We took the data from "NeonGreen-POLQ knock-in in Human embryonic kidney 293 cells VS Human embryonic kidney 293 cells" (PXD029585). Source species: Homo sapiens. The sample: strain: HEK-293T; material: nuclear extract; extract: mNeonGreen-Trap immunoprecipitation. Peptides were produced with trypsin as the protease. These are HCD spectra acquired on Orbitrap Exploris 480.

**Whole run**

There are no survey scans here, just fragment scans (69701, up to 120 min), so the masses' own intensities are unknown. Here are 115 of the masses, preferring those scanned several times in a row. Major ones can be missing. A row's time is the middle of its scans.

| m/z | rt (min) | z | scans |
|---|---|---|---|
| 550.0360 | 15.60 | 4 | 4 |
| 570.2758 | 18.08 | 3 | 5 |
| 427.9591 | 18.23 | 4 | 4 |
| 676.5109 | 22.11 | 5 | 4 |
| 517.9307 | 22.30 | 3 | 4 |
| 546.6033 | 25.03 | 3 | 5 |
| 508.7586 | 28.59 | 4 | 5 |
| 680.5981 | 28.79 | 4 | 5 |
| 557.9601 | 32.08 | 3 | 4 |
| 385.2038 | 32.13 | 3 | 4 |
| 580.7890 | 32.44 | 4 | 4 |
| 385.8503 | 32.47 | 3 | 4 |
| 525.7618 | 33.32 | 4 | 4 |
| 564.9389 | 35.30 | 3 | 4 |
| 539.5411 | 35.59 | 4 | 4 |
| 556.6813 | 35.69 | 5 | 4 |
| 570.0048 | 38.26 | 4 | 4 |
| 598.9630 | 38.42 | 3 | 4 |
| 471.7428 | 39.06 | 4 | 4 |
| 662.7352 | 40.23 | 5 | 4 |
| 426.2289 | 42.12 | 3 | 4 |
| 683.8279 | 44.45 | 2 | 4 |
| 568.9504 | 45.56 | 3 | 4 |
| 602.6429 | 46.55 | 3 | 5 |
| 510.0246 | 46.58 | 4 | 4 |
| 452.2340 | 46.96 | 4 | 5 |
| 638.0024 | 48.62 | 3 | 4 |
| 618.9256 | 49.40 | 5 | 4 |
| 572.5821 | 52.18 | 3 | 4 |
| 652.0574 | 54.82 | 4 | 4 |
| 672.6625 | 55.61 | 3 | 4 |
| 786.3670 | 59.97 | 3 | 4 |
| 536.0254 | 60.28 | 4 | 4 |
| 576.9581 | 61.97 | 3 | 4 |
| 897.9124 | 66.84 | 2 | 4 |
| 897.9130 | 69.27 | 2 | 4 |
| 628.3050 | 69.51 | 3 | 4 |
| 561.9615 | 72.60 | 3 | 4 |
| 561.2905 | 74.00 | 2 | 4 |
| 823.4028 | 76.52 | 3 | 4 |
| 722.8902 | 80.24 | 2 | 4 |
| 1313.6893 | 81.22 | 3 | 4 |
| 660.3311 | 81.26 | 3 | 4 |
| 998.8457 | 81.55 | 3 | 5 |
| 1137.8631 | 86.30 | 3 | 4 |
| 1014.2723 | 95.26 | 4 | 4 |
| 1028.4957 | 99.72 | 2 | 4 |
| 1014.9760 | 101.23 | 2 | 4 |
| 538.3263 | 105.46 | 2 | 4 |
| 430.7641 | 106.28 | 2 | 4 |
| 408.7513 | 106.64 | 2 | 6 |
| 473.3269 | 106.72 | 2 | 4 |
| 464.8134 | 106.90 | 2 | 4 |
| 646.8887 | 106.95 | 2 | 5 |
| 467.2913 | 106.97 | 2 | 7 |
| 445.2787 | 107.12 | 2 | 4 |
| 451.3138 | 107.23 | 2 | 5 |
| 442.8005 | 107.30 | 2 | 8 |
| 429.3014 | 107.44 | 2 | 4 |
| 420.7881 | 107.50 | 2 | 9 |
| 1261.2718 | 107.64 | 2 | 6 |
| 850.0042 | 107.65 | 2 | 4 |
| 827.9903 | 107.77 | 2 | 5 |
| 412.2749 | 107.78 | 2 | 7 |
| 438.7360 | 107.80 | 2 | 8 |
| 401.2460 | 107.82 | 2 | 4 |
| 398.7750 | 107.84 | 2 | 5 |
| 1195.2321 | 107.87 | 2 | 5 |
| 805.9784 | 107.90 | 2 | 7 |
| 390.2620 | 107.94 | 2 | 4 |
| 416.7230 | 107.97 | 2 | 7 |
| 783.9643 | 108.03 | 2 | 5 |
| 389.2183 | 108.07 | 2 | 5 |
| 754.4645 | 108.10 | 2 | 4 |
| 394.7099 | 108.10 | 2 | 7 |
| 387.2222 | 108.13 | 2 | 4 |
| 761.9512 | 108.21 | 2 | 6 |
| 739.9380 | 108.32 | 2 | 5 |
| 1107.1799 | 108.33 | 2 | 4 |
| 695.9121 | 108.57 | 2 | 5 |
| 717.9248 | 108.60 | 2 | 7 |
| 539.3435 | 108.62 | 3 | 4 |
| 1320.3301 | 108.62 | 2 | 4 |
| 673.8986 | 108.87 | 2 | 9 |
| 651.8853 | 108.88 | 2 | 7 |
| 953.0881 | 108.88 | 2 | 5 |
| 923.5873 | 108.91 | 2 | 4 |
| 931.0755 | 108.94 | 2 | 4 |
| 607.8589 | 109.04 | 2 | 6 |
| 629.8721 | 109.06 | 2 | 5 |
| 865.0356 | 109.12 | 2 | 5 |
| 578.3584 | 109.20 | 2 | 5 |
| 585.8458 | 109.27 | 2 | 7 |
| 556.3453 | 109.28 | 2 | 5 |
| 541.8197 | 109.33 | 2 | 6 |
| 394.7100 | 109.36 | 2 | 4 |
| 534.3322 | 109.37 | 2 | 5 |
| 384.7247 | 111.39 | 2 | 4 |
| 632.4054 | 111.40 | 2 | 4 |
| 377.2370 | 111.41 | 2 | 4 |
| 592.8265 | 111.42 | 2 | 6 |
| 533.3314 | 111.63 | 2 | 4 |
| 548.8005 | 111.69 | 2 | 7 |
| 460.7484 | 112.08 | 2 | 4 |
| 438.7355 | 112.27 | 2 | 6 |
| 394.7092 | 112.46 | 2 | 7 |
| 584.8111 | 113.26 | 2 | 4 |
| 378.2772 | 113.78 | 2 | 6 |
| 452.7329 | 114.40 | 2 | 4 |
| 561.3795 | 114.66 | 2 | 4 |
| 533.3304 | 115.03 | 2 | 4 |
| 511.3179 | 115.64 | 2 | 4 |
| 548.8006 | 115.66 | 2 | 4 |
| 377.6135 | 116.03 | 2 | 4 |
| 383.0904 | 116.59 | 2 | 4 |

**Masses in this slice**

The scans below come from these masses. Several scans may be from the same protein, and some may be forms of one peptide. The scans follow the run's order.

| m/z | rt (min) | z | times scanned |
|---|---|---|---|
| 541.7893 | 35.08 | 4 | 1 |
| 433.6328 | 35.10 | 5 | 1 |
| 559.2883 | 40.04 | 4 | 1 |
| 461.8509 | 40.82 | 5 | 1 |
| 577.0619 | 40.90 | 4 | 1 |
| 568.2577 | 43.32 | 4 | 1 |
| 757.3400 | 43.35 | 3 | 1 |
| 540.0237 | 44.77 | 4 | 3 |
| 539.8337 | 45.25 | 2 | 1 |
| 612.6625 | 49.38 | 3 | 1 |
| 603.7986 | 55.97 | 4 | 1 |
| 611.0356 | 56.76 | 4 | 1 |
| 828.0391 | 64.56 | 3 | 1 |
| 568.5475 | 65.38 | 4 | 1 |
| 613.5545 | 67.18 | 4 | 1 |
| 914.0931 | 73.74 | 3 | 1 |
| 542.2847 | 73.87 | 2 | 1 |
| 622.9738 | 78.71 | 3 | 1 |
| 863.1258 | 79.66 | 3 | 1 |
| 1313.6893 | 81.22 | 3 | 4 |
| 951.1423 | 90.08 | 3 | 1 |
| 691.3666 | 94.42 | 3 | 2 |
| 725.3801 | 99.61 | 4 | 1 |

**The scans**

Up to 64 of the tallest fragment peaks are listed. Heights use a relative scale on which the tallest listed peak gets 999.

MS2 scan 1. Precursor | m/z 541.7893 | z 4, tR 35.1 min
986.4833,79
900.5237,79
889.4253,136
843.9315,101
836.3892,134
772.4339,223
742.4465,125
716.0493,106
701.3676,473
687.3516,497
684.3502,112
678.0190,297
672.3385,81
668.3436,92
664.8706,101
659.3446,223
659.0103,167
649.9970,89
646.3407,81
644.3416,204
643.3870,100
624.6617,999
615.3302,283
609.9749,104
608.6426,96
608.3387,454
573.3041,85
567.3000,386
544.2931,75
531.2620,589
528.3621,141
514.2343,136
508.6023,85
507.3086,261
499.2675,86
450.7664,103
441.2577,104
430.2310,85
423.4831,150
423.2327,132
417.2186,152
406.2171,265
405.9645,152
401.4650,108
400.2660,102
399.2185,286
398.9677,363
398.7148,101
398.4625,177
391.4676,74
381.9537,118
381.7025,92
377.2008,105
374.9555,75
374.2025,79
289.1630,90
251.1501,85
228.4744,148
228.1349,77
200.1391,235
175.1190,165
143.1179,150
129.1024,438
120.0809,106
Matches:
* NLLHDNELSDLKEDKPRK	high
Protein: BRCA1-associated RING domain protein 1 (BARD1, Q99728)
Peak labels: 400.2660 = y3; 528.3621 = y4; 643.3870 = y5; 772.4339 = y6; 900.5237 = y7; 450.7664 = y7++; 507.3086 = y8++; 608.3387 = y10++; 843.9315 = y14++; 608.6426 = y15+++; 646.3407 = y16+++; 228.1349 = b2; 836.3892 = b7; 129.1024 = y1-H2O; 200.1391 = a2

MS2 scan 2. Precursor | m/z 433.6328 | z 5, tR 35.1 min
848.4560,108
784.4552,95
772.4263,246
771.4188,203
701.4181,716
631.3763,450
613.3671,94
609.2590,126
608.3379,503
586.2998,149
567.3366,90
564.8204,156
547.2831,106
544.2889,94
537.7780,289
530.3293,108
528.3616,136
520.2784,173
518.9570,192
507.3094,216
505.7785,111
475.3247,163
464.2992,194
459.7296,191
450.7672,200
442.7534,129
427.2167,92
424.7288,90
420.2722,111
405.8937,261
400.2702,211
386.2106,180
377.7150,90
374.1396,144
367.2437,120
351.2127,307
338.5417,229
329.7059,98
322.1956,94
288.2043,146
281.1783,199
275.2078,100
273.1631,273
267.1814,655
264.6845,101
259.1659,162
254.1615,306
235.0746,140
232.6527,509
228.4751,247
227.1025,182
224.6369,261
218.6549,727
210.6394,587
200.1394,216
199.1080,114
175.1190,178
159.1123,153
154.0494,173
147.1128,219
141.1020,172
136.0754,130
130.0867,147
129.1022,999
The same neutral mass as scan 1, in a different charge state and at about the same time. Shared peaks include that scan's y3, y4, y6, y7++, y8++ and y10++.
Matches:
* NLLHDNELSDLKEDKPRK	high
Protein: BRCA1-associated RING domain protein 1 (BARD1, Q99728)
Peak labels: 147.1128 = y1; 400.2702 = y3; 528.3616 = y4; 264.6845 = y4++; 322.1956 = y5++; 772.4263 = y6; 450.7672 = y7++; 507.3094 = y8++; 338.5417 = y8+++; 564.8204 = y9++; 608.3379 = y10++; 405.8937 = y10+++; 129.1022 = y1-H2O; 130.0867 = y1-NH3; 377.7150 = y6-H2O++; 200.1394 = a2
Another precursor seems to contribute: LPRPPPPEM(ox)PESLKK, 4+, precursor 433.74. Ions: 275.2078 = y2; 367.2437 = b3; 464.2992 = b4; 475.3247 = y4; 701.4181 = y6; 848.4560 = y7

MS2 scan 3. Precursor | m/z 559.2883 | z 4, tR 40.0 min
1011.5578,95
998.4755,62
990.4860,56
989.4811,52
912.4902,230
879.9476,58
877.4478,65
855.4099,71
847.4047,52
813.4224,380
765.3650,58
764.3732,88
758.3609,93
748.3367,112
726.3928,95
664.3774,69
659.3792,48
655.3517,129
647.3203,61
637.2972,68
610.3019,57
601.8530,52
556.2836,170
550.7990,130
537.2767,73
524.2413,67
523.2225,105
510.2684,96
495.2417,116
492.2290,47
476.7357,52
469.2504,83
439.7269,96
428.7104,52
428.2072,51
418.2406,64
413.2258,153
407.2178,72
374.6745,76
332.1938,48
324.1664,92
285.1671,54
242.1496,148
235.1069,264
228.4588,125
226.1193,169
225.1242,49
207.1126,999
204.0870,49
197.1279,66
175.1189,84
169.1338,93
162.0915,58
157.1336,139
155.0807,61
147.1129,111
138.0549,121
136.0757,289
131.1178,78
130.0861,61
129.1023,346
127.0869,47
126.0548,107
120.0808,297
Matches:
* SFLQPHSSNPQVVSAVSHQGK	high
Protein: DNA polymerase eta (POLH, Q9Y253)
Peak labels: 147.1129 = y1; 332.1938 = y3; 469.2504 = y4; 556.2836 = y5; 655.3517 = y6; 726.3928 = y7; 813.4224 = y8; 407.2178 = y8++; 912.4902 = y9; 1011.5578 = y10; 879.9476 = y17++; 235.1069 = b2; 998.4755 = b9; 129.1023 = y1-H2O; 130.0861 = y1-NH3; 207.1126 = a2; 226.1193 = internal QP; 242.1496 = internal LQ; 324.1664 = internal VSH; 523.2225 = internal PHSSN; 120.0808 = immonium F

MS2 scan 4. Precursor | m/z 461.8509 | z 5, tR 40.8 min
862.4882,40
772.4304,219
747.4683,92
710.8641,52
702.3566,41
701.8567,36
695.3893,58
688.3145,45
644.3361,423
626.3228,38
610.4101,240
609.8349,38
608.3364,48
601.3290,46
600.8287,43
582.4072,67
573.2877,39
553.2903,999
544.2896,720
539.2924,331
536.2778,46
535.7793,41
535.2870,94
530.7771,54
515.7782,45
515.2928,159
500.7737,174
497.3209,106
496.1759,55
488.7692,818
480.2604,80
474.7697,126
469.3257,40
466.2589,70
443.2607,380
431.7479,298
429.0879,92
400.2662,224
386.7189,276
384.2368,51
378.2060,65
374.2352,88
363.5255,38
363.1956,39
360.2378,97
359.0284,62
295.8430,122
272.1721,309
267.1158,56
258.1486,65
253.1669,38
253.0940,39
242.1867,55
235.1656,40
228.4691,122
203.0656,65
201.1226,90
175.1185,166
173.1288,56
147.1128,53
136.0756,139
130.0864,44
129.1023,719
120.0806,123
Matches:
* LRNLLHDNELSDLKEDKPR	high
Protein: BRCA1-associated RING domain protein 1 (BARD1, Q99728)
Peak labels: 175.1185 = y1; 272.1721 = y2; 400.2662 = y3; 515.2928 = y4; 258.1486 = y4++; 644.3361 = y5; 772.4304 = y6; 386.7189 = y6++; 443.2607 = y7++; 295.8430 = y7+++; 500.7737 = y8++; 544.2896 = y9++; 363.1956 = y9+++; 600.8287 = y10++; 384.2368 = b3; 497.3209 = b4; 747.4683 = b6; 374.2352 = b6++; 862.4882 = b7; 431.7479 = b7++; 488.7692 = b8++; 553.2903 = b9++; 609.8349 = b10++; 710.8641 = b12++; 626.3228 = y5-H2O; 378.2060 = y6-NH3++; 535.2870 = y9-H2O++; 535.7793 = y9-NH3++; 253.1669 = b2-NH3; 480.2604 = b8-NH3++; 701.8567 = b12-H2O++; 469.3257 = a4; 173.1288 = internal LS-CO; 201.1226 = internal LS; 203.0656 = internal SD; 242.1867 = internal LK; 253.0940 = internal HD; 496.1759 = internal HDNE; 536.2778 = y9-NH3++ isotope; 601.3290 = y10++ isotope; 702.3566 = b12-H2O++ isotope

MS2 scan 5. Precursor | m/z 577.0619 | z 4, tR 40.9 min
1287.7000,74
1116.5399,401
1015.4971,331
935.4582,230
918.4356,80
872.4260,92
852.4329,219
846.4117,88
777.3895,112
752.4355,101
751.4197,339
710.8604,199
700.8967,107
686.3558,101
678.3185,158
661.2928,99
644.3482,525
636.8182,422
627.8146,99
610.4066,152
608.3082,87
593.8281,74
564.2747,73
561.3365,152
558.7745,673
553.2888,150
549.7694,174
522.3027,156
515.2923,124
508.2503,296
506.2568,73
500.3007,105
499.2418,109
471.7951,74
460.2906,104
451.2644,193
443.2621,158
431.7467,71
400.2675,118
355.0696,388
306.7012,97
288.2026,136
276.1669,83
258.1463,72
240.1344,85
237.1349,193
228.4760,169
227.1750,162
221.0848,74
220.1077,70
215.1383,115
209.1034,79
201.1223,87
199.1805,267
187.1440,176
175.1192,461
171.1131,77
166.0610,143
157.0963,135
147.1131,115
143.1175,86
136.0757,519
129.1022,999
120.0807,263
The same neutral mass as scan 4, in a different charge state and at about the same time. Shared peaks include scan 4's b9++, b12++, y1, y3, y4, y4++, y5 and y7++.
Matches:
* LRNLLHDNELSDLKEDKPR	fairly high
Protein: BRCA1-associated RING domain protein 1 (BARD1, Q99728)
Peak labels: 175.1192 = y1; 400.2675 = y3; 515.2923 = y4; 258.1463 = y4++; 644.3482 = y5; 443.2621 = y7++; 610.4066 = b5; 431.7467 = b7++; 553.2888 = b9++; 710.8604 = b12++; 1287.7000 = b11-H2O

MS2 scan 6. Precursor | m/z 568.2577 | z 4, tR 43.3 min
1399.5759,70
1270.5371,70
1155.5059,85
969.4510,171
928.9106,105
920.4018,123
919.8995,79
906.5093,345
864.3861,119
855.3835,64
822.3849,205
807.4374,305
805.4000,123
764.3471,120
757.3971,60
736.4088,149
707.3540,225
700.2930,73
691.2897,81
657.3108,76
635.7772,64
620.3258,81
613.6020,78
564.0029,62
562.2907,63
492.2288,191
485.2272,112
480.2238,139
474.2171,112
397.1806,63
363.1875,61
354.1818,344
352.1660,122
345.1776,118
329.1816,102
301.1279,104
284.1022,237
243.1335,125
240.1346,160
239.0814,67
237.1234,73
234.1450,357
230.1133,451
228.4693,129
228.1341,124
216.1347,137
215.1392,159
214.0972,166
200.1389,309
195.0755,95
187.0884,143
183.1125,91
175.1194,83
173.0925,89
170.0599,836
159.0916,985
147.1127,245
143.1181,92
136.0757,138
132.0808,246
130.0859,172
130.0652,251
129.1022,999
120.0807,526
Matches:
* WNLEAEKEDGEFDSKEESK	high
Protein: BRCA1-associated RING domain protein 1 (BARD1, Q99728)
Peak labels: 147.1127 = y1; 234.1450 = y2; 363.1875 = y3; 492.2288 = y4; 620.3258 = y5; 707.3540 = y6; 354.1818 = y6++; 822.3849 = y7; 969.4510 = y8; 485.2272 = y8++; 1155.5059 = y10; 1270.5371 = y11; 635.7772 = y11++; 1399.5759 = y12; 700.2930 = y12++; 764.3471 = y13++; 864.3861 = y15++; 928.9106 = y16++; 657.3108 = y17+++; 301.1279 = b2; 129.1022 = y1-H2O; 130.0859 = y1-NH3; 216.1347 = y2-H2O; 345.1776 = y3-H2O; 173.0925 = y3-H2O++; 474.2171 = y4-H2O; 691.2897 = y12-H2O++; 855.3835 = y15-H2O++; 919.8995 = y16-H2O++; 920.4018 = y16-NH3++; 284.1022 = b2-NH3; 397.1806 = b3-NH3; 564.0029 = prec-NH3++++; 200.1389 = internal NL-CO; 215.1392 = internal LE-CO; 228.1341 = internal NL; 243.1335 = internal LE; 329.1816 = internal AEK; 120.0807 = immonium F; 159.0916 = immonium W

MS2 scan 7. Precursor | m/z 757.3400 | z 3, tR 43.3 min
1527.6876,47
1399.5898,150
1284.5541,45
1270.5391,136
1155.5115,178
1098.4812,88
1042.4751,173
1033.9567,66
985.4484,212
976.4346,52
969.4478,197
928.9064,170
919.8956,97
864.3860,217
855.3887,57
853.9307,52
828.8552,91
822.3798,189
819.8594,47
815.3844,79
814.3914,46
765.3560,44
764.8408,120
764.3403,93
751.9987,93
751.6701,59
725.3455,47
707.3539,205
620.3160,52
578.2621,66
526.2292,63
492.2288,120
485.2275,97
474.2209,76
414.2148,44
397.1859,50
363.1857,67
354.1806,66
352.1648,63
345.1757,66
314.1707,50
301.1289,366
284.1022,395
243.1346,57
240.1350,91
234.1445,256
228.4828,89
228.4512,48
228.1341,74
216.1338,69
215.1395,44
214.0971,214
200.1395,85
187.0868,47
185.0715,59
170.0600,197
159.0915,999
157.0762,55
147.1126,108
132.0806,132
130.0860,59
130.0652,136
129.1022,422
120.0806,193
The same neutral mass as scan 6, at another charge and at about the same time. The peaks in common include that scan's y8, y8++, y10, y11, y12, y13++, y15++ and y16++.
Matches:
* WNLEAEKEDGEFDSKEESK	high
Protein: BRCA1-associated RING domain protein 1 (BARD1, Q99728)
Peak labels: 147.1126 = y1; 234.1445 = y2; 363.1857 = y3; 492.2288 = y4; 620.3160 = y5; 707.3539 = y6; 354.1806 = y6++; 822.3798 = y7; 969.4478 = y8; 485.2275 = y8++; 1098.4812 = y9; 1155.5115 = y10; 578.2621 = y10++; 1270.5391 = y11; 1399.5898 = y12; 1527.6876 = y13; 764.3403 = y13++; 828.8552 = y14++; 864.3860 = y15++; 928.9064 = y16++; 985.4484 = y17++; 1042.4751 = y18++; 301.1289 = b2; 414.2148 = b3; 129.1022 = y1-H2O; 130.0860 = y1-NH3; 216.1338 = y2-H2O; 345.1757 = y3-H2O; 474.2209 = y4-H2O; 819.8594 = y14-H2O++; 919.8956 = y16-H2O++; 976.4346 = y17-H2O++; 1033.9567 = y18-NH3++; 284.1022 = b2-NH3; 397.1859 = b3-NH3; 526.2292 = b4-NH3; 751.6701 = prec-NH3+++; 200.1395 = internal NL-CO; 215.1395 = internal LE-CO; 228.1341 = internal NL; 243.1346 = internal LE; 314.1707 = internal LEA; 120.0806 = immonium F; 159.0915 = immonium W; 751.9987 = prec-NH3+++ isotope; 764.8408 = y13++ isotope

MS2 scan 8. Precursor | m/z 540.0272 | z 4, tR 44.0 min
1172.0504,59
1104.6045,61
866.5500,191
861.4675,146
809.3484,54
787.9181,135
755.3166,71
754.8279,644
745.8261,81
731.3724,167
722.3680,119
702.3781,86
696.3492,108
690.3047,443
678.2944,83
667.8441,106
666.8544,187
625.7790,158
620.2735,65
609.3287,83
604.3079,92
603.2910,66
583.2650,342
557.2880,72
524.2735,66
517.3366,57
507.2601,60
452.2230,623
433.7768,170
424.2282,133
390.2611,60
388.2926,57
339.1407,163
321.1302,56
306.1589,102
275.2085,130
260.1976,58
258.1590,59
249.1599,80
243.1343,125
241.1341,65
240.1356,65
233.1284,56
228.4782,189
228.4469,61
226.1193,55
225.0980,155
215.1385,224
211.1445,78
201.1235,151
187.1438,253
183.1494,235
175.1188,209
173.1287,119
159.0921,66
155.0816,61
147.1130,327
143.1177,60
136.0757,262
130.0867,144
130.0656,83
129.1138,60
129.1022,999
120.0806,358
Matches:
* HSNLMLEDLDKSQEEIKK	high
Protein: Protein 4.1 (EPB41, P11171)
Peak labels: 147.1130 = y1; 275.2085 = y2; 388.2926 = y3; 517.3366 = y4; 861.4675 = y7; 666.8544 = y11++; 731.3724 = y12++; 787.9181 = y13++; 225.0980 = b2; 339.1407 = b3; 452.2230 = b4; 583.2650 = b5; 696.3492 = b6; 129.1022 = y1-H2O; 130.0867 = y1-NH3; 722.3680 = y12-H2O++; 321.1302 = b3-H2O; 424.2282 = a4

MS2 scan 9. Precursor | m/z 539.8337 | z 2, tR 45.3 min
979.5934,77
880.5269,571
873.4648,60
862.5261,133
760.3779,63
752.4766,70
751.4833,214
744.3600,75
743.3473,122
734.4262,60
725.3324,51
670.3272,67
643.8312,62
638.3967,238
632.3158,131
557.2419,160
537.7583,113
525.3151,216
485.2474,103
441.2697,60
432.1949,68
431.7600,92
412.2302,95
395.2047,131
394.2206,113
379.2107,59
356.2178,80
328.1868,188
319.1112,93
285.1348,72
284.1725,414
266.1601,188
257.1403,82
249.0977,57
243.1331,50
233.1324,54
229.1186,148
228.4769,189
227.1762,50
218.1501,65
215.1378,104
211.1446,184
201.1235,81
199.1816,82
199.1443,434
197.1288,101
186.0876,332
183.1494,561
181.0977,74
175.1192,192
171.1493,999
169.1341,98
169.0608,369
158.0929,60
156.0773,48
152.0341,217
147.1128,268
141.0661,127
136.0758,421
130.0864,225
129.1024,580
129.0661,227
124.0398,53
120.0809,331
Matches:
* VVELLLQHK	high
Protein: BRCA1-associated RING domain protein 1 (BARD1, Q99728)
Peak labels: 147.1128 = y1; 284.1725 = y2; 412.2302 = y3; 525.3151 = y4; 638.3967 = y5; 751.4833 = y6; 880.5269 = y7; 979.5934 = y8; 199.1443 = b2; 328.1868 = b3; 441.2697 = b4; 129.1024 = y1-H2O; 130.0864 = y1-NH3; 266.1601 = y2-H2O; 394.2206 = y3-H2O; 395.2047 = y3-NH3; 431.7600 = y7-H2O++; 171.1493 = a2; 356.2178 = internal ELL; 379.2107 = internal LQH

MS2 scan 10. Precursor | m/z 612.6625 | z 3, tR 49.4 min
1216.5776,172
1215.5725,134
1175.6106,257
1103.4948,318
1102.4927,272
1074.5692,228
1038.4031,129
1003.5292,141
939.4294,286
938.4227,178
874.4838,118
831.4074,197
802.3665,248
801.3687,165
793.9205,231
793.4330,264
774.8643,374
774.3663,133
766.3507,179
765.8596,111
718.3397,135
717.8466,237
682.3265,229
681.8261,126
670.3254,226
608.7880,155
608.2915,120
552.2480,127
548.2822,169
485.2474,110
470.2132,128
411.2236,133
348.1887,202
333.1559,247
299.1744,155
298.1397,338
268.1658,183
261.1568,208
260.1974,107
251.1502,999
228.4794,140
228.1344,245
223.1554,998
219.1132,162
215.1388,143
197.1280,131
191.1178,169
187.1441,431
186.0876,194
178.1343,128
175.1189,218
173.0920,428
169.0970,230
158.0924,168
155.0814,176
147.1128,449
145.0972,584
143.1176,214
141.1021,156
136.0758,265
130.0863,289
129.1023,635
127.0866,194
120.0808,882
Matches:
* HLPAELTAEEKEDLLK	high
Protein: RNA-binding region-containing protein 3 (RNPC3, Q96LT9)
Peak labels: 147.1128 = y1; 260.1974 = y2; 187.1441 = y3++; 874.4838 = y7; 1003.5292 = y8; 1074.5692 = y9; 1175.6106 = y10; 251.1502 = b2; 548.2822 = b5; 129.1023 = y1-H2O; 130.0863 = y1-NH3; 223.1554 = a2; 298.1397 = internal PAE; 411.2236 = internal LPAE
Another precursor seems to contribute: ATLNAFLYHMGQHSNK, 3+, precursor 611.30. Ions: 173.0920 = b2; 261.1568 = y2; 348.1887 = y3; 485.2474 = y4; 670.3254 = y6; 801.3687 = y7; 938.4227 = y8

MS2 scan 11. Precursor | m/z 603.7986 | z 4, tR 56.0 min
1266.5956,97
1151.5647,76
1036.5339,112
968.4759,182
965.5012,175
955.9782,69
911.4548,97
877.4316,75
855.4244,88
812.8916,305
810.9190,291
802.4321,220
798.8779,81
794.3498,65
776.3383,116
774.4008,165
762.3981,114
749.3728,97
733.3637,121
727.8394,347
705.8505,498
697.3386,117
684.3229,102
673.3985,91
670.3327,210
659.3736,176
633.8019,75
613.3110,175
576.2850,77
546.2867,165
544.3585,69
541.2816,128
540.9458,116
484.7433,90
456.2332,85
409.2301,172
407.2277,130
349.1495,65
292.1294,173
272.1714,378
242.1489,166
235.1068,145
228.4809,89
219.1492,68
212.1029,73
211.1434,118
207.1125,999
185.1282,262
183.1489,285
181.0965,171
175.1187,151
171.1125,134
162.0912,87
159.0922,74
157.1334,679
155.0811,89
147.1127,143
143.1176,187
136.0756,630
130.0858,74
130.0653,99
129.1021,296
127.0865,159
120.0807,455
Matches:
* SFGPNSLLMHQVSHQVENPYK	fairly high
Protein: Zinc finger and SCAN domain-containing protein 29 (ZSCAN29, Q8IWY8)
Peak labels: 147.1127 = y1; 407.2277 = y3; 749.3728 = y6; 877.4316 = y7; 733.3637 = y12++; 798.8779 = y13++; 855.4244 = y14++; 235.1068 = b2; 292.1294 = b3; 129.1021 = y1-H2O; 130.0858 = y1-NH3; 207.1125 = a2; 120.0807 = immonium F; 136.0756 = immonium Y
Another precursor seems to contribute: ALGLSTDDAYEELRQK, 3+, precursor 603.64. Ions: 185.1282 = b2; 242.1489 = b3; 544.3585 = y4; 673.3985 = y5; 965.5012 = y7; 1036.5339 = y8; 1151.5647 = y9; 1266.5956 = y10

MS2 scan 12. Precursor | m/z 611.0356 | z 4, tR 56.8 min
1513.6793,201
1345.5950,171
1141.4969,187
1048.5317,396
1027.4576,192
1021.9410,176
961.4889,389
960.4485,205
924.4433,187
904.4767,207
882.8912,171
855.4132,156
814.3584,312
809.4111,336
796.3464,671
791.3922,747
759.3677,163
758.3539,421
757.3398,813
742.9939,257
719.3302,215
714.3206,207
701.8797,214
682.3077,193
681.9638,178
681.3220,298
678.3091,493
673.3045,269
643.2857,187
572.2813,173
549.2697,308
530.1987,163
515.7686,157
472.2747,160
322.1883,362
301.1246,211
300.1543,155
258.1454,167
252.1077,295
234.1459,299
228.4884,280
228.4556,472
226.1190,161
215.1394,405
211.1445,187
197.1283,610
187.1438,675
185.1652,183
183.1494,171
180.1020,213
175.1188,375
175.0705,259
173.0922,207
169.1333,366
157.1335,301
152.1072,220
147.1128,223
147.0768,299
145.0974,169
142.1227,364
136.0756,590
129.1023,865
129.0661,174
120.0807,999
Matches:
* LTALDYHNPAGFNCKDETEFR	high
Protein: RNA transcription, translation and transport factor protein (RTRAF, Q9Y224)
Peak labels: 175.1188 = y1; 322.1883 = y2; 226.1190 = y3++; 681.3220 = y5; 796.3464 = y6; 924.4433 = y7; 1027.4576 = y8; 1141.4969 = y9; 1345.5950 = y11; 673.3045 = y11++; 1513.6793 = y13; 757.3398 = y13++; 814.3584 = y14++; 882.8912 = y15++; 643.2857 = y16+++; 1021.9410 = y17++; 719.3302 = y18+++; 742.9939 = y19+++; 215.1394 = b2; 549.2697 = b15+++; 197.1283 = b2-H2O; 187.1438 = a2; 129.0661 = internal AG; 145.0974 = internal TA-CO; 173.0922 = internal TA; 252.1077 = internal HN; 300.1543 = internal ALD; 530.1987 = internal DYHN; 120.0807 = immonium F; 136.0756 = immonium Y
Another precursor seems to contribute: SSSGLLEWESK, 2+, precursor 611.80. Ions: 147.1128 = y1; 175.0705 = b2; 234.1459 = y2; 678.3091 = y5; 791.3922 = y6; 904.4767 = y7; 1048.5317 = y9

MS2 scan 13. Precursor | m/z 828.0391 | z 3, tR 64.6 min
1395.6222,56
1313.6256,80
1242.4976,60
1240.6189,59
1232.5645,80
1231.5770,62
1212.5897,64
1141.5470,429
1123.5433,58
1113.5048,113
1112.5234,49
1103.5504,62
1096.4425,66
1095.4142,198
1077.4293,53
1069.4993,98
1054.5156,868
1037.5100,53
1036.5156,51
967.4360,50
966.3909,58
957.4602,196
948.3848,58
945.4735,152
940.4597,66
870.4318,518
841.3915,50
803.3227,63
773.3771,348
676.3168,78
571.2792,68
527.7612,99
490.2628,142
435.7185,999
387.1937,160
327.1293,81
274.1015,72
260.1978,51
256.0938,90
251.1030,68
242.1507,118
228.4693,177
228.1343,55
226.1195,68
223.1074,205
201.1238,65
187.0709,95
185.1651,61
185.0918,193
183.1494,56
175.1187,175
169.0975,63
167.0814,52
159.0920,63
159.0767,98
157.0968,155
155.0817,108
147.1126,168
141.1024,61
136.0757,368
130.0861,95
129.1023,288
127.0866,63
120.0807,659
Matches:
* DASAQQDSYEFVSPSPPADVSER	high
Protein: BRCA1-associated RING domain protein 1 (BARD1, Q99728)
Peak labels: 175.1187 = y1; 490.2628 = y4; 676.3168 = y6; 773.3771 = y7; 387.1937 = y7++; 870.4318 = y8; 435.7185 = y8++; 957.4602 = y9; 1054.5156 = y10; 527.7612 = y10++; 1141.5470 = y11; 571.2792 = y11++; 1240.6189 = y12; 1069.4993 = y19++; 187.0709 = b2; 274.1015 = b3; 803.3227 = b8; 966.3909 = b9; 1095.4142 = b10; 1242.4976 = b11; 1036.5156 = y10-H2O; 1123.5433 = y11-H2O; 256.0938 = b3-H2O; 327.1293 = b4-H2O; 159.0767 = a2; 141.1024 = internal PA-CO; 157.0968 = internal SP-CO; 167.0814 = internal SP-H2O; 169.0975 = internal PA; 185.0918 = internal SP; 223.1074 = internal SY-CO; 251.1030 = internal SY; 120.0807 = immonium F; 136.0757 = immonium Y; 1037.5100 = y10-H2O isotope

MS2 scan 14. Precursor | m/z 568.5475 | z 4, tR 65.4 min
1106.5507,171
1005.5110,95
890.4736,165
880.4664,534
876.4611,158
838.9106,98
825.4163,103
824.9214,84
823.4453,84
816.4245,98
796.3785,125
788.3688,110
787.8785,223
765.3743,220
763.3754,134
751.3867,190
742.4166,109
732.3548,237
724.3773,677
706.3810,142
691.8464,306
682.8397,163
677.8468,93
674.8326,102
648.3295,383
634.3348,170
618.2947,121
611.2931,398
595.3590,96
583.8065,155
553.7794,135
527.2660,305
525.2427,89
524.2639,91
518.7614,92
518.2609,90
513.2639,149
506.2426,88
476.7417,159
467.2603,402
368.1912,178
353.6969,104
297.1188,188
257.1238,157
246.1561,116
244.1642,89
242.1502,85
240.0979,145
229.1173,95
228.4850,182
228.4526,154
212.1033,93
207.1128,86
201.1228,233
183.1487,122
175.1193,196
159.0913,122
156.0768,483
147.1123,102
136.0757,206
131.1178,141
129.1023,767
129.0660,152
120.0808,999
Matches:
* RPRPEGMQTLESFFKPLTH	high
Protein: DNA polymerase eta (POLH, Q9Y253)
Peak labels: 156.0768 = y1; 257.1238 = y2; 129.0660 = y2++; 467.2603 = y4; 595.3590 = y5; 742.4166 = y6; 724.3773 = y12++; 476.7417 = b8++; 527.2660 = b9++; 583.8065 = b10++; 648.3295 = b11++; 691.8464 = b12++; 765.3743 = b13++; 838.9106 = b14++; 518.2609 = b9-H2O++; 682.8397 = b12-H2O++; 120.0808 = immonium F; 518.7614 = b9-H2O++ isotope

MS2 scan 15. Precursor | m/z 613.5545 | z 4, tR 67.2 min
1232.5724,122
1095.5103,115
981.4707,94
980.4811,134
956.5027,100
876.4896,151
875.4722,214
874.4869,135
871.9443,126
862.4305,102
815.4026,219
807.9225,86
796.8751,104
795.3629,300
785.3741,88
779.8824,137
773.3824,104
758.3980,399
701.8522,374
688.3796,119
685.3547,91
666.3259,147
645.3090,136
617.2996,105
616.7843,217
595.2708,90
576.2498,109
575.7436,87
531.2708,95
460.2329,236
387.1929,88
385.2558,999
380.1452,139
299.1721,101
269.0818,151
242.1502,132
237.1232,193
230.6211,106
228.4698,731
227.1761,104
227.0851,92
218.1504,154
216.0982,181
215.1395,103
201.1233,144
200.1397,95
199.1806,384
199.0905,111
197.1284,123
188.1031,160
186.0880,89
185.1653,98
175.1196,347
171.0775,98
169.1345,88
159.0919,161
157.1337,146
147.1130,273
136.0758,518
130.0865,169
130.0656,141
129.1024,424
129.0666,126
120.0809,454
Matches:
* NTTYDLIANIVHDGKPSEGSYR picked at isotope +1	fairly high
Peak labels: 175.1196 = y1; 795.3629 = y7; 980.4811 = y9; 1095.5103 = y10; 1232.5724 = y11; 616.7843 = y11++; 666.3259 = y12++; 779.8824 = y14++; 815.4026 = y15++; 871.9443 = y16++; 216.0982 = b2; 188.1031 = a2; 299.1721 = internal IAN; 380.1452 = internal TYD; 136.0758 = immonium Y

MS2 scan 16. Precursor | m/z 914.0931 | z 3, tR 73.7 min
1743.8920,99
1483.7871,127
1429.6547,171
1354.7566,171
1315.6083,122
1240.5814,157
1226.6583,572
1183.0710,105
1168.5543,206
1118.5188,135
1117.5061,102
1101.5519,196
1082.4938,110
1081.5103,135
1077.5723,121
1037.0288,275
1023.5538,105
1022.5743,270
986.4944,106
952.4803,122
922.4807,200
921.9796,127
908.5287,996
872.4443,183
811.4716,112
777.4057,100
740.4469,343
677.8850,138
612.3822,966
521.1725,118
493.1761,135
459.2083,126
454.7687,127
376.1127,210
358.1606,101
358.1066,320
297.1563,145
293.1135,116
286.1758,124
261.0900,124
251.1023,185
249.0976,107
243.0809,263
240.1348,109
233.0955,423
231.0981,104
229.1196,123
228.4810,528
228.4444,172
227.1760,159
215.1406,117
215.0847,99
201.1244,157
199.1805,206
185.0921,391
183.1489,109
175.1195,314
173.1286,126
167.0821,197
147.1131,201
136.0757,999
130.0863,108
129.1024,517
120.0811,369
Matches:
* EMDYETEVEMEKGFNPAQPLNIR	high
Protein: Nuclear pore complex protein Nup160 (NUP160, Q12769)
Peak labels: 175.1195 = y1; 612.3822 = y5; 740.4469 = y6; 811.4716 = y7; 908.5287 = y8; 454.7687 = y8++; 1022.5743 = y9; 1226.6583 = y11; 1354.7566 = y12; 677.8850 = y12++; 1483.7871 = y13; 1743.8920 = y15; 872.4443 = y15++; 921.9796 = y16++; 986.4944 = y17++; 1037.0288 = y18++; 1101.5519 = y19++; 1183.0710 = y20++; 1240.5814 = y21++; 261.0900 = b2; 376.1127 = b3; 243.0809 = b2-H2O; 358.1066 = b3-H2O; 521.1725 = b4-H2O; 233.0955 = a2; 201.1244 = internal EV-CO; 229.1196 = internal EV; 231.0981 = internal ET; 293.1135 = internal YE; 297.1563 = internal PAQ; 358.1606 = internal EVE; 459.2083 = internal ETEV; 120.0811 = immonium F; 136.0757 = immonium Y; 922.4807 = y16++ isotope

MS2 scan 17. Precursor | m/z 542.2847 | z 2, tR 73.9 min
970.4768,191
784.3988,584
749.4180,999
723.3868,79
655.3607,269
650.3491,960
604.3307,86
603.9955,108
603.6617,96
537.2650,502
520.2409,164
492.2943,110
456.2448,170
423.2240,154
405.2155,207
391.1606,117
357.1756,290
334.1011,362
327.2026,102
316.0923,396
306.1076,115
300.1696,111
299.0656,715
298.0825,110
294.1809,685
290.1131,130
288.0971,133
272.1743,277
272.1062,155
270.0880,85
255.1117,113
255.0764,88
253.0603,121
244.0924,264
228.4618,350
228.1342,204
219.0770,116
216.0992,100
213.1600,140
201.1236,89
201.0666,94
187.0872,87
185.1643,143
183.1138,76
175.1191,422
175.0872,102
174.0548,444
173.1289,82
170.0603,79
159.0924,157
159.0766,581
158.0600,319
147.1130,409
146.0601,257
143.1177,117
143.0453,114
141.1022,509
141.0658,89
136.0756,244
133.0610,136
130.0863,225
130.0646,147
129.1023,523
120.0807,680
Matches:
* LWEYGFLR	high
Protein: Zinc finger and SCAN domain-containing protein 29 (ZSCAN29, Q8IWY8)
Peak labels: 175.1191 = y1; 492.2943 = y4; 655.3607 = y5; 784.3988 = y6; 970.4768 = y7; 300.1696 = b2; 272.1743 = a2; 120.0807 = immonium F; 136.0756 = immonium Y; 159.0924 = immonium W

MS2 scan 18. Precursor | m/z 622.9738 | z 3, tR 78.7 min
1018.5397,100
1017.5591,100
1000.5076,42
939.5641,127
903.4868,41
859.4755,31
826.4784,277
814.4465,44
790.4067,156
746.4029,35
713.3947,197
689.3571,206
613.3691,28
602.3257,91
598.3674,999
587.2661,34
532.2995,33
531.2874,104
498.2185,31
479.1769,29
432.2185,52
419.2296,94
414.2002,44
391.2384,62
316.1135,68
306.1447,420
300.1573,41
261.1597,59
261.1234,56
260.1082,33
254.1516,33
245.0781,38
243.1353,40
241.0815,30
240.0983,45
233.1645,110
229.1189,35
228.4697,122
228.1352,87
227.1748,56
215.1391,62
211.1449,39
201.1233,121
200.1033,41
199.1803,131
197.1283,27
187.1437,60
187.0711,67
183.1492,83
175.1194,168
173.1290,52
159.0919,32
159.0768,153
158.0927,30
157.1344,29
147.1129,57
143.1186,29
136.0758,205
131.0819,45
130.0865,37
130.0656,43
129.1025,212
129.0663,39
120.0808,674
Matches:
* ASIDEAYVDLTSAVQER	high
Protein: DNA polymerase eta (POLH, Q9Y253)
Peak labels: 175.1194 = y1; 432.2185 = y3; 531.2874 = y4; 602.3257 = y5; 689.3571 = y6; 790.4067 = y7; 903.4868 = y8; 159.0768 = b2; 587.2661 = b6; 158.0927 = y1-NH3; 1000.5076 = y9-H2O; 254.1516 = b3-H2O; 498.2185 = b5-H2O; 131.0819 = a2; 316.1135 = internal DEA; 479.1769 = internal DEAY; 136.0758 = immonium Y

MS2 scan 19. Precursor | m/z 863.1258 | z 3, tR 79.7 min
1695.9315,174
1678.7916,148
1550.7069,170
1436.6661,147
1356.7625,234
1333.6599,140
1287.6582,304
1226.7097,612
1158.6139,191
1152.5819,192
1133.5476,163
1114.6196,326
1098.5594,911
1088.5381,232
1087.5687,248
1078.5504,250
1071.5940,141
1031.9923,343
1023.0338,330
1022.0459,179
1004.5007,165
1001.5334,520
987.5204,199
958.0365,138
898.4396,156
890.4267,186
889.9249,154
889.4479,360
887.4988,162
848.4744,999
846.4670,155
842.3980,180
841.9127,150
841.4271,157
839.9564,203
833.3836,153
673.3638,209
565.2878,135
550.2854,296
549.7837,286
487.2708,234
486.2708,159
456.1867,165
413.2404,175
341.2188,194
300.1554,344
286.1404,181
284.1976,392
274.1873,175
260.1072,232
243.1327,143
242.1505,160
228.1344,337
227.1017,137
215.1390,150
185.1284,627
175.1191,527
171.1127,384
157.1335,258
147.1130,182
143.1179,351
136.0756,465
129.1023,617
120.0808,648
Matches:
* LAVMQAYDPEINKLNTILQEQR	high
Protein: E3 ubiquitin-protein ligase TRIM13 (TRIM13, O60858)
Peak labels: 175.1191 = y1; 673.3638 = y5; 887.4988 = y7; 1001.5334 = y8; 1114.6196 = y9; 1356.7625 = y11; 1695.9315 = y14; 848.4744 = y14++; 987.5204 = y16++; 1023.0338 = y17++; 1152.5819 = y19++; 185.1284 = b2; 284.1976 = b3; 839.9564 = y14-NH3++; 1078.5504 = y18-NH3++; 157.1335 = a2; 136.0756 = immonium Y
Another precursor seems to contribute: AVELLGDIVQNCSLEDSQIEKER, 3+, precursor 863.44. Ions: 171.1127 = b2; 300.1554 = b3; 413.2404 = b4; 1004.5007 = y8; 1133.5476 = y9; 1333.6599 = y11; 1436.6661 = y12; 1550.7069 = y13

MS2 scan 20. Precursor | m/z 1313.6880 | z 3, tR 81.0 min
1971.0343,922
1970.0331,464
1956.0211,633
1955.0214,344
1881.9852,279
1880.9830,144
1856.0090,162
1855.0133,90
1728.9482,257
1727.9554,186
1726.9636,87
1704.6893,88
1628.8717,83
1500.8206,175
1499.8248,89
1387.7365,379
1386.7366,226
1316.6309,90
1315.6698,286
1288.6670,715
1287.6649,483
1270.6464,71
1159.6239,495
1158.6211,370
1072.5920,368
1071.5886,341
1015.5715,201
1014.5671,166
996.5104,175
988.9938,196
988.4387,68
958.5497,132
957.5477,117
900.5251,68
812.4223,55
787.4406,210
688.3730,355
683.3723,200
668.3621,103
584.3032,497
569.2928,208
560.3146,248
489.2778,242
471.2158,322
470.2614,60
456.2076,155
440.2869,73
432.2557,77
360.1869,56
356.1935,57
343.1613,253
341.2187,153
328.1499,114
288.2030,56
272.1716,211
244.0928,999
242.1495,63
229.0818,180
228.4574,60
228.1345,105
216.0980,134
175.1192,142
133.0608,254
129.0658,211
Matches:
* QLVVVLCERSQLQDLVEFPYVN(deam)LHNEVVGIIESR	very low
Protein: Nuclear pore complex protein Nup160 (NUP160, Q12769), if the peptide is right
Peak labels: 175.1192 = y1; 683.3723 = y12++; 242.1495 = b2; 341.2187 = b3; 440.2869 = b4; 1287.6649 = b22++; 1970.0331 = prec++

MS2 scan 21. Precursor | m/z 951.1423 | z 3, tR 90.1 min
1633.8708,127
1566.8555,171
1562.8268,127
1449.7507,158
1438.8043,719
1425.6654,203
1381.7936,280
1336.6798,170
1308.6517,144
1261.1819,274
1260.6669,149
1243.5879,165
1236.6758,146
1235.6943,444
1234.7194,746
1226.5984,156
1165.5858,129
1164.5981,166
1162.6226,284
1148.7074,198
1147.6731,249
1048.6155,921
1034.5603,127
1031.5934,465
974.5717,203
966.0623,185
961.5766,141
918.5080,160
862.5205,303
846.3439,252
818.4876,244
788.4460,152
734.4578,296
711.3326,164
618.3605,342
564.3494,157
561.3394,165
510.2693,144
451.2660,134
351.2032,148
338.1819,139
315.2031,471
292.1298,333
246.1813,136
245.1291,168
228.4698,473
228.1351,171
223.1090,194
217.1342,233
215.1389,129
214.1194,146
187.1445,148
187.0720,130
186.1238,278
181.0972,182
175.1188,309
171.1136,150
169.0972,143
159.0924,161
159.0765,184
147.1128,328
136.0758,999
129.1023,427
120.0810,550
Matches:
* QSDLGESEPSNVTETLMGGVSLGPAFVK picked at isotope +2	fairly high
Protein: Zinc finger and SCAN domain-containing protein 22 (ZSCAN22, P10073)
Peak labels: 147.1128 = y1; 246.1813 = y2; 561.3394 = y5; 618.3605 = y6; 818.4876 = y8; 974.5717 = y10; 1031.5934 = y11; 1162.6226 = y12; 846.3439 = b8; 129.1023 = y1-H2O; 1308.6517 = y26-H2O++; 120.0810 = immonium F

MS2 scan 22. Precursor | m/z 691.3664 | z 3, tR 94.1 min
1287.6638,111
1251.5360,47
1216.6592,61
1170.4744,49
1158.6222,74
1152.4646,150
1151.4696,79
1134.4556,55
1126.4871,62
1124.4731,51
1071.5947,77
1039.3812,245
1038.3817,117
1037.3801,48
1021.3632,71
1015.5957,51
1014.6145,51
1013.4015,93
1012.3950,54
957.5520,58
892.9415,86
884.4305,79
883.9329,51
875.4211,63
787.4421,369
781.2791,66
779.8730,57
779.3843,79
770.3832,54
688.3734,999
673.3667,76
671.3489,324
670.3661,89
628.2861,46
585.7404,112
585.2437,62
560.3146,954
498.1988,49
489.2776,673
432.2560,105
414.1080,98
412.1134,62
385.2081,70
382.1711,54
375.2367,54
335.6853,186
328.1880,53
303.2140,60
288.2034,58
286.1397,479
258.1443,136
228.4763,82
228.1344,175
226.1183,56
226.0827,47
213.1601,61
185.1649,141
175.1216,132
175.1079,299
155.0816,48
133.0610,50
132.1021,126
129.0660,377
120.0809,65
Matches:
* SGEEAAVLVEDLTQVLDKR	low
Protein: Zinc finger and SCAN domain-containing protein 22 (ZSCAN22, P10073), if the peptide is right
Peak labels: 175.1216 = y1; 303.2140 = y2; 1216.6592 = y10

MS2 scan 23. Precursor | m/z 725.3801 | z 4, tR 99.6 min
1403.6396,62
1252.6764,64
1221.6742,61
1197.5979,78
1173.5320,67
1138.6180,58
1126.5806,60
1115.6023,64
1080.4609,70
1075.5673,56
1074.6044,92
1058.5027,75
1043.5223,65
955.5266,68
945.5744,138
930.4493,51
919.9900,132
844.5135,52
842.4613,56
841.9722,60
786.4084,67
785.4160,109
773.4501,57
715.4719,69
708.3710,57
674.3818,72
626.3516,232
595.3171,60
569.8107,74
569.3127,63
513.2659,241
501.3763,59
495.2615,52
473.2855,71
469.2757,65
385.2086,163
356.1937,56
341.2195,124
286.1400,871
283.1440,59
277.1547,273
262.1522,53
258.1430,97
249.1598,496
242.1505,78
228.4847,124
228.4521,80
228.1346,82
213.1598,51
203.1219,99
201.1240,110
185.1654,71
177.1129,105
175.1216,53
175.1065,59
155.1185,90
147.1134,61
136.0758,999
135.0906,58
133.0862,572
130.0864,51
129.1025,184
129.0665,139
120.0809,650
Matches:
* SQLQDLVEFPYVNLHNEVVGIIESR	fairly high
Protein: Nuclear pore complex protein Nup160 (NUP160, Q12769)
Peak labels: 262.1522 = y2; 674.3818 = y6; 773.4501 = y7; 1115.6023 = y10; 919.9900 = y16++; 385.2086 = internal EVVG; 120.0809 = immonium F; 136.0758 = immonium Y
Another precursor seems to contribute: YLVMDEADRILNMDFETEVDKILK, 4+, precursor 725.87. Ions: 147.1134 = y1; 277.1547 = b2; 501.3763 = y4; 715.4719 = y6; 844.5135 = y7; 1074.6044 = y9; 1221.6742 = y10

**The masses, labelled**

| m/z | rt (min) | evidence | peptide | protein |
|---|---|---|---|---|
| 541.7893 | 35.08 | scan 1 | NLLHDNELSDLKEDKPRK | BARD1 |
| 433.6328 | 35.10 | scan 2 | NLLHDNELSDLKEDKPRK | BARD1 |
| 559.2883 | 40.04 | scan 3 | SFLQPHSSNPQVVSAVSHQGK | POLH |
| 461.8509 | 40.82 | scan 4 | LRNLLHDNELSDLKEDKPR | BARD1 |
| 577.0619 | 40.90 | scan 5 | LRNLLHDNELSDLKEDKPR | BARD1 |
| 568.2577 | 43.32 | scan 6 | WNLEAEKEDGEFDSKEESK | BARD1 |
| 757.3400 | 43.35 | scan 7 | WNLEAEKEDGEFDSKEESK | BARD1 |
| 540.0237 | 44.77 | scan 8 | HSNLMLEDLDKSQEEIKK | EPB41 |
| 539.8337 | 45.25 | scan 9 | VVELLLQHK | BARD1 |
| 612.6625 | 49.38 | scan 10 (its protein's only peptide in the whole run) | HLPAELTAEEKEDLLK | RNPC3 (rests on one peptide) |
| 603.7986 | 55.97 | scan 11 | SFGPNSLLMHQVSHQVENPYK | ZSCAN29 |
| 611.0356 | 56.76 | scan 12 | LTALDYHNPAGFNCKDETEFR | RTRAF |
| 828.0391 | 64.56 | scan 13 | DASAQQDSYEFVSPSPPADVSER | BARD1 |
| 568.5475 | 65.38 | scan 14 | RPRPEGMQTLESFFKPLTH | POLH |
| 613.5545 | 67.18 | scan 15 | NTTYDLIANIVHDGKPSEGSYR picked at isotope +1 | - |
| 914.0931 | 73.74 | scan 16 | EMDYETEVEMEKGFNPAQPLNIR | NUP160 |
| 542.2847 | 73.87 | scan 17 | LWEYGFLR | ZSCAN29 |
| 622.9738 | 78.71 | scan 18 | ASIDEAYVDLTSAVQER | POLH |
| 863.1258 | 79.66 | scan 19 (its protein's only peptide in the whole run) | LAVMQAYDPEINKLNTILQEQR | TRIM13 (rests on one peptide) |
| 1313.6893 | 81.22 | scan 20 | QLVVVLCERSQLQDLVEFPYVN(deam)LHNEVVGIIESR (only a guess) | NUP160, if the peptide is right |
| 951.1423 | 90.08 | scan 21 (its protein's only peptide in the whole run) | QSDLGESEPSNVTETLMGGVSLGPAFVK picked at isotope +2 | ZSCAN22 (rests on one peptide) |
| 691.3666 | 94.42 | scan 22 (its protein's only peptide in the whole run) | SGEEAAVLVEDLTQVLDKR (uncertain) | ZSCAN22, if the peptide is right (rests on one peptide) |
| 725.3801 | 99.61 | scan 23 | SQLQDLVEFPYVNLHNEVVGIIESR | NUP160 |

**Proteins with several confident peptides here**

- Scans 1, 2, 4, 5, 6, 7, 9 and 13: 5 peptides of BRCA1-associated RING domain protein 1 (BARD1, Q99728). These scans cover residues 111-130, 172-194, 218-236 and 476-484 of its 777 residues.
- Scans 3, 14 and 18: 3 peptides of DNA polymerase eta (POLH, Q9Y253). These scans cover residues 112-128, 662-682 and 695-713 of its 713 residues.
- Scans 11 and 17: 2 peptides of Zinc finger and SCAN domain-containing protein 29 (ZSCAN29, Q8IWY8). These scans cover residues 449-456 and 659-679 of its 852 residues.
- Scans 16 and 23: 2 peptides of Nuclear pore complex protein Nup160 (NUP160, Q12769). These scans cover residues 678-700 and 1045-1069 of its 1436 residues. Scan 20 may belong here too.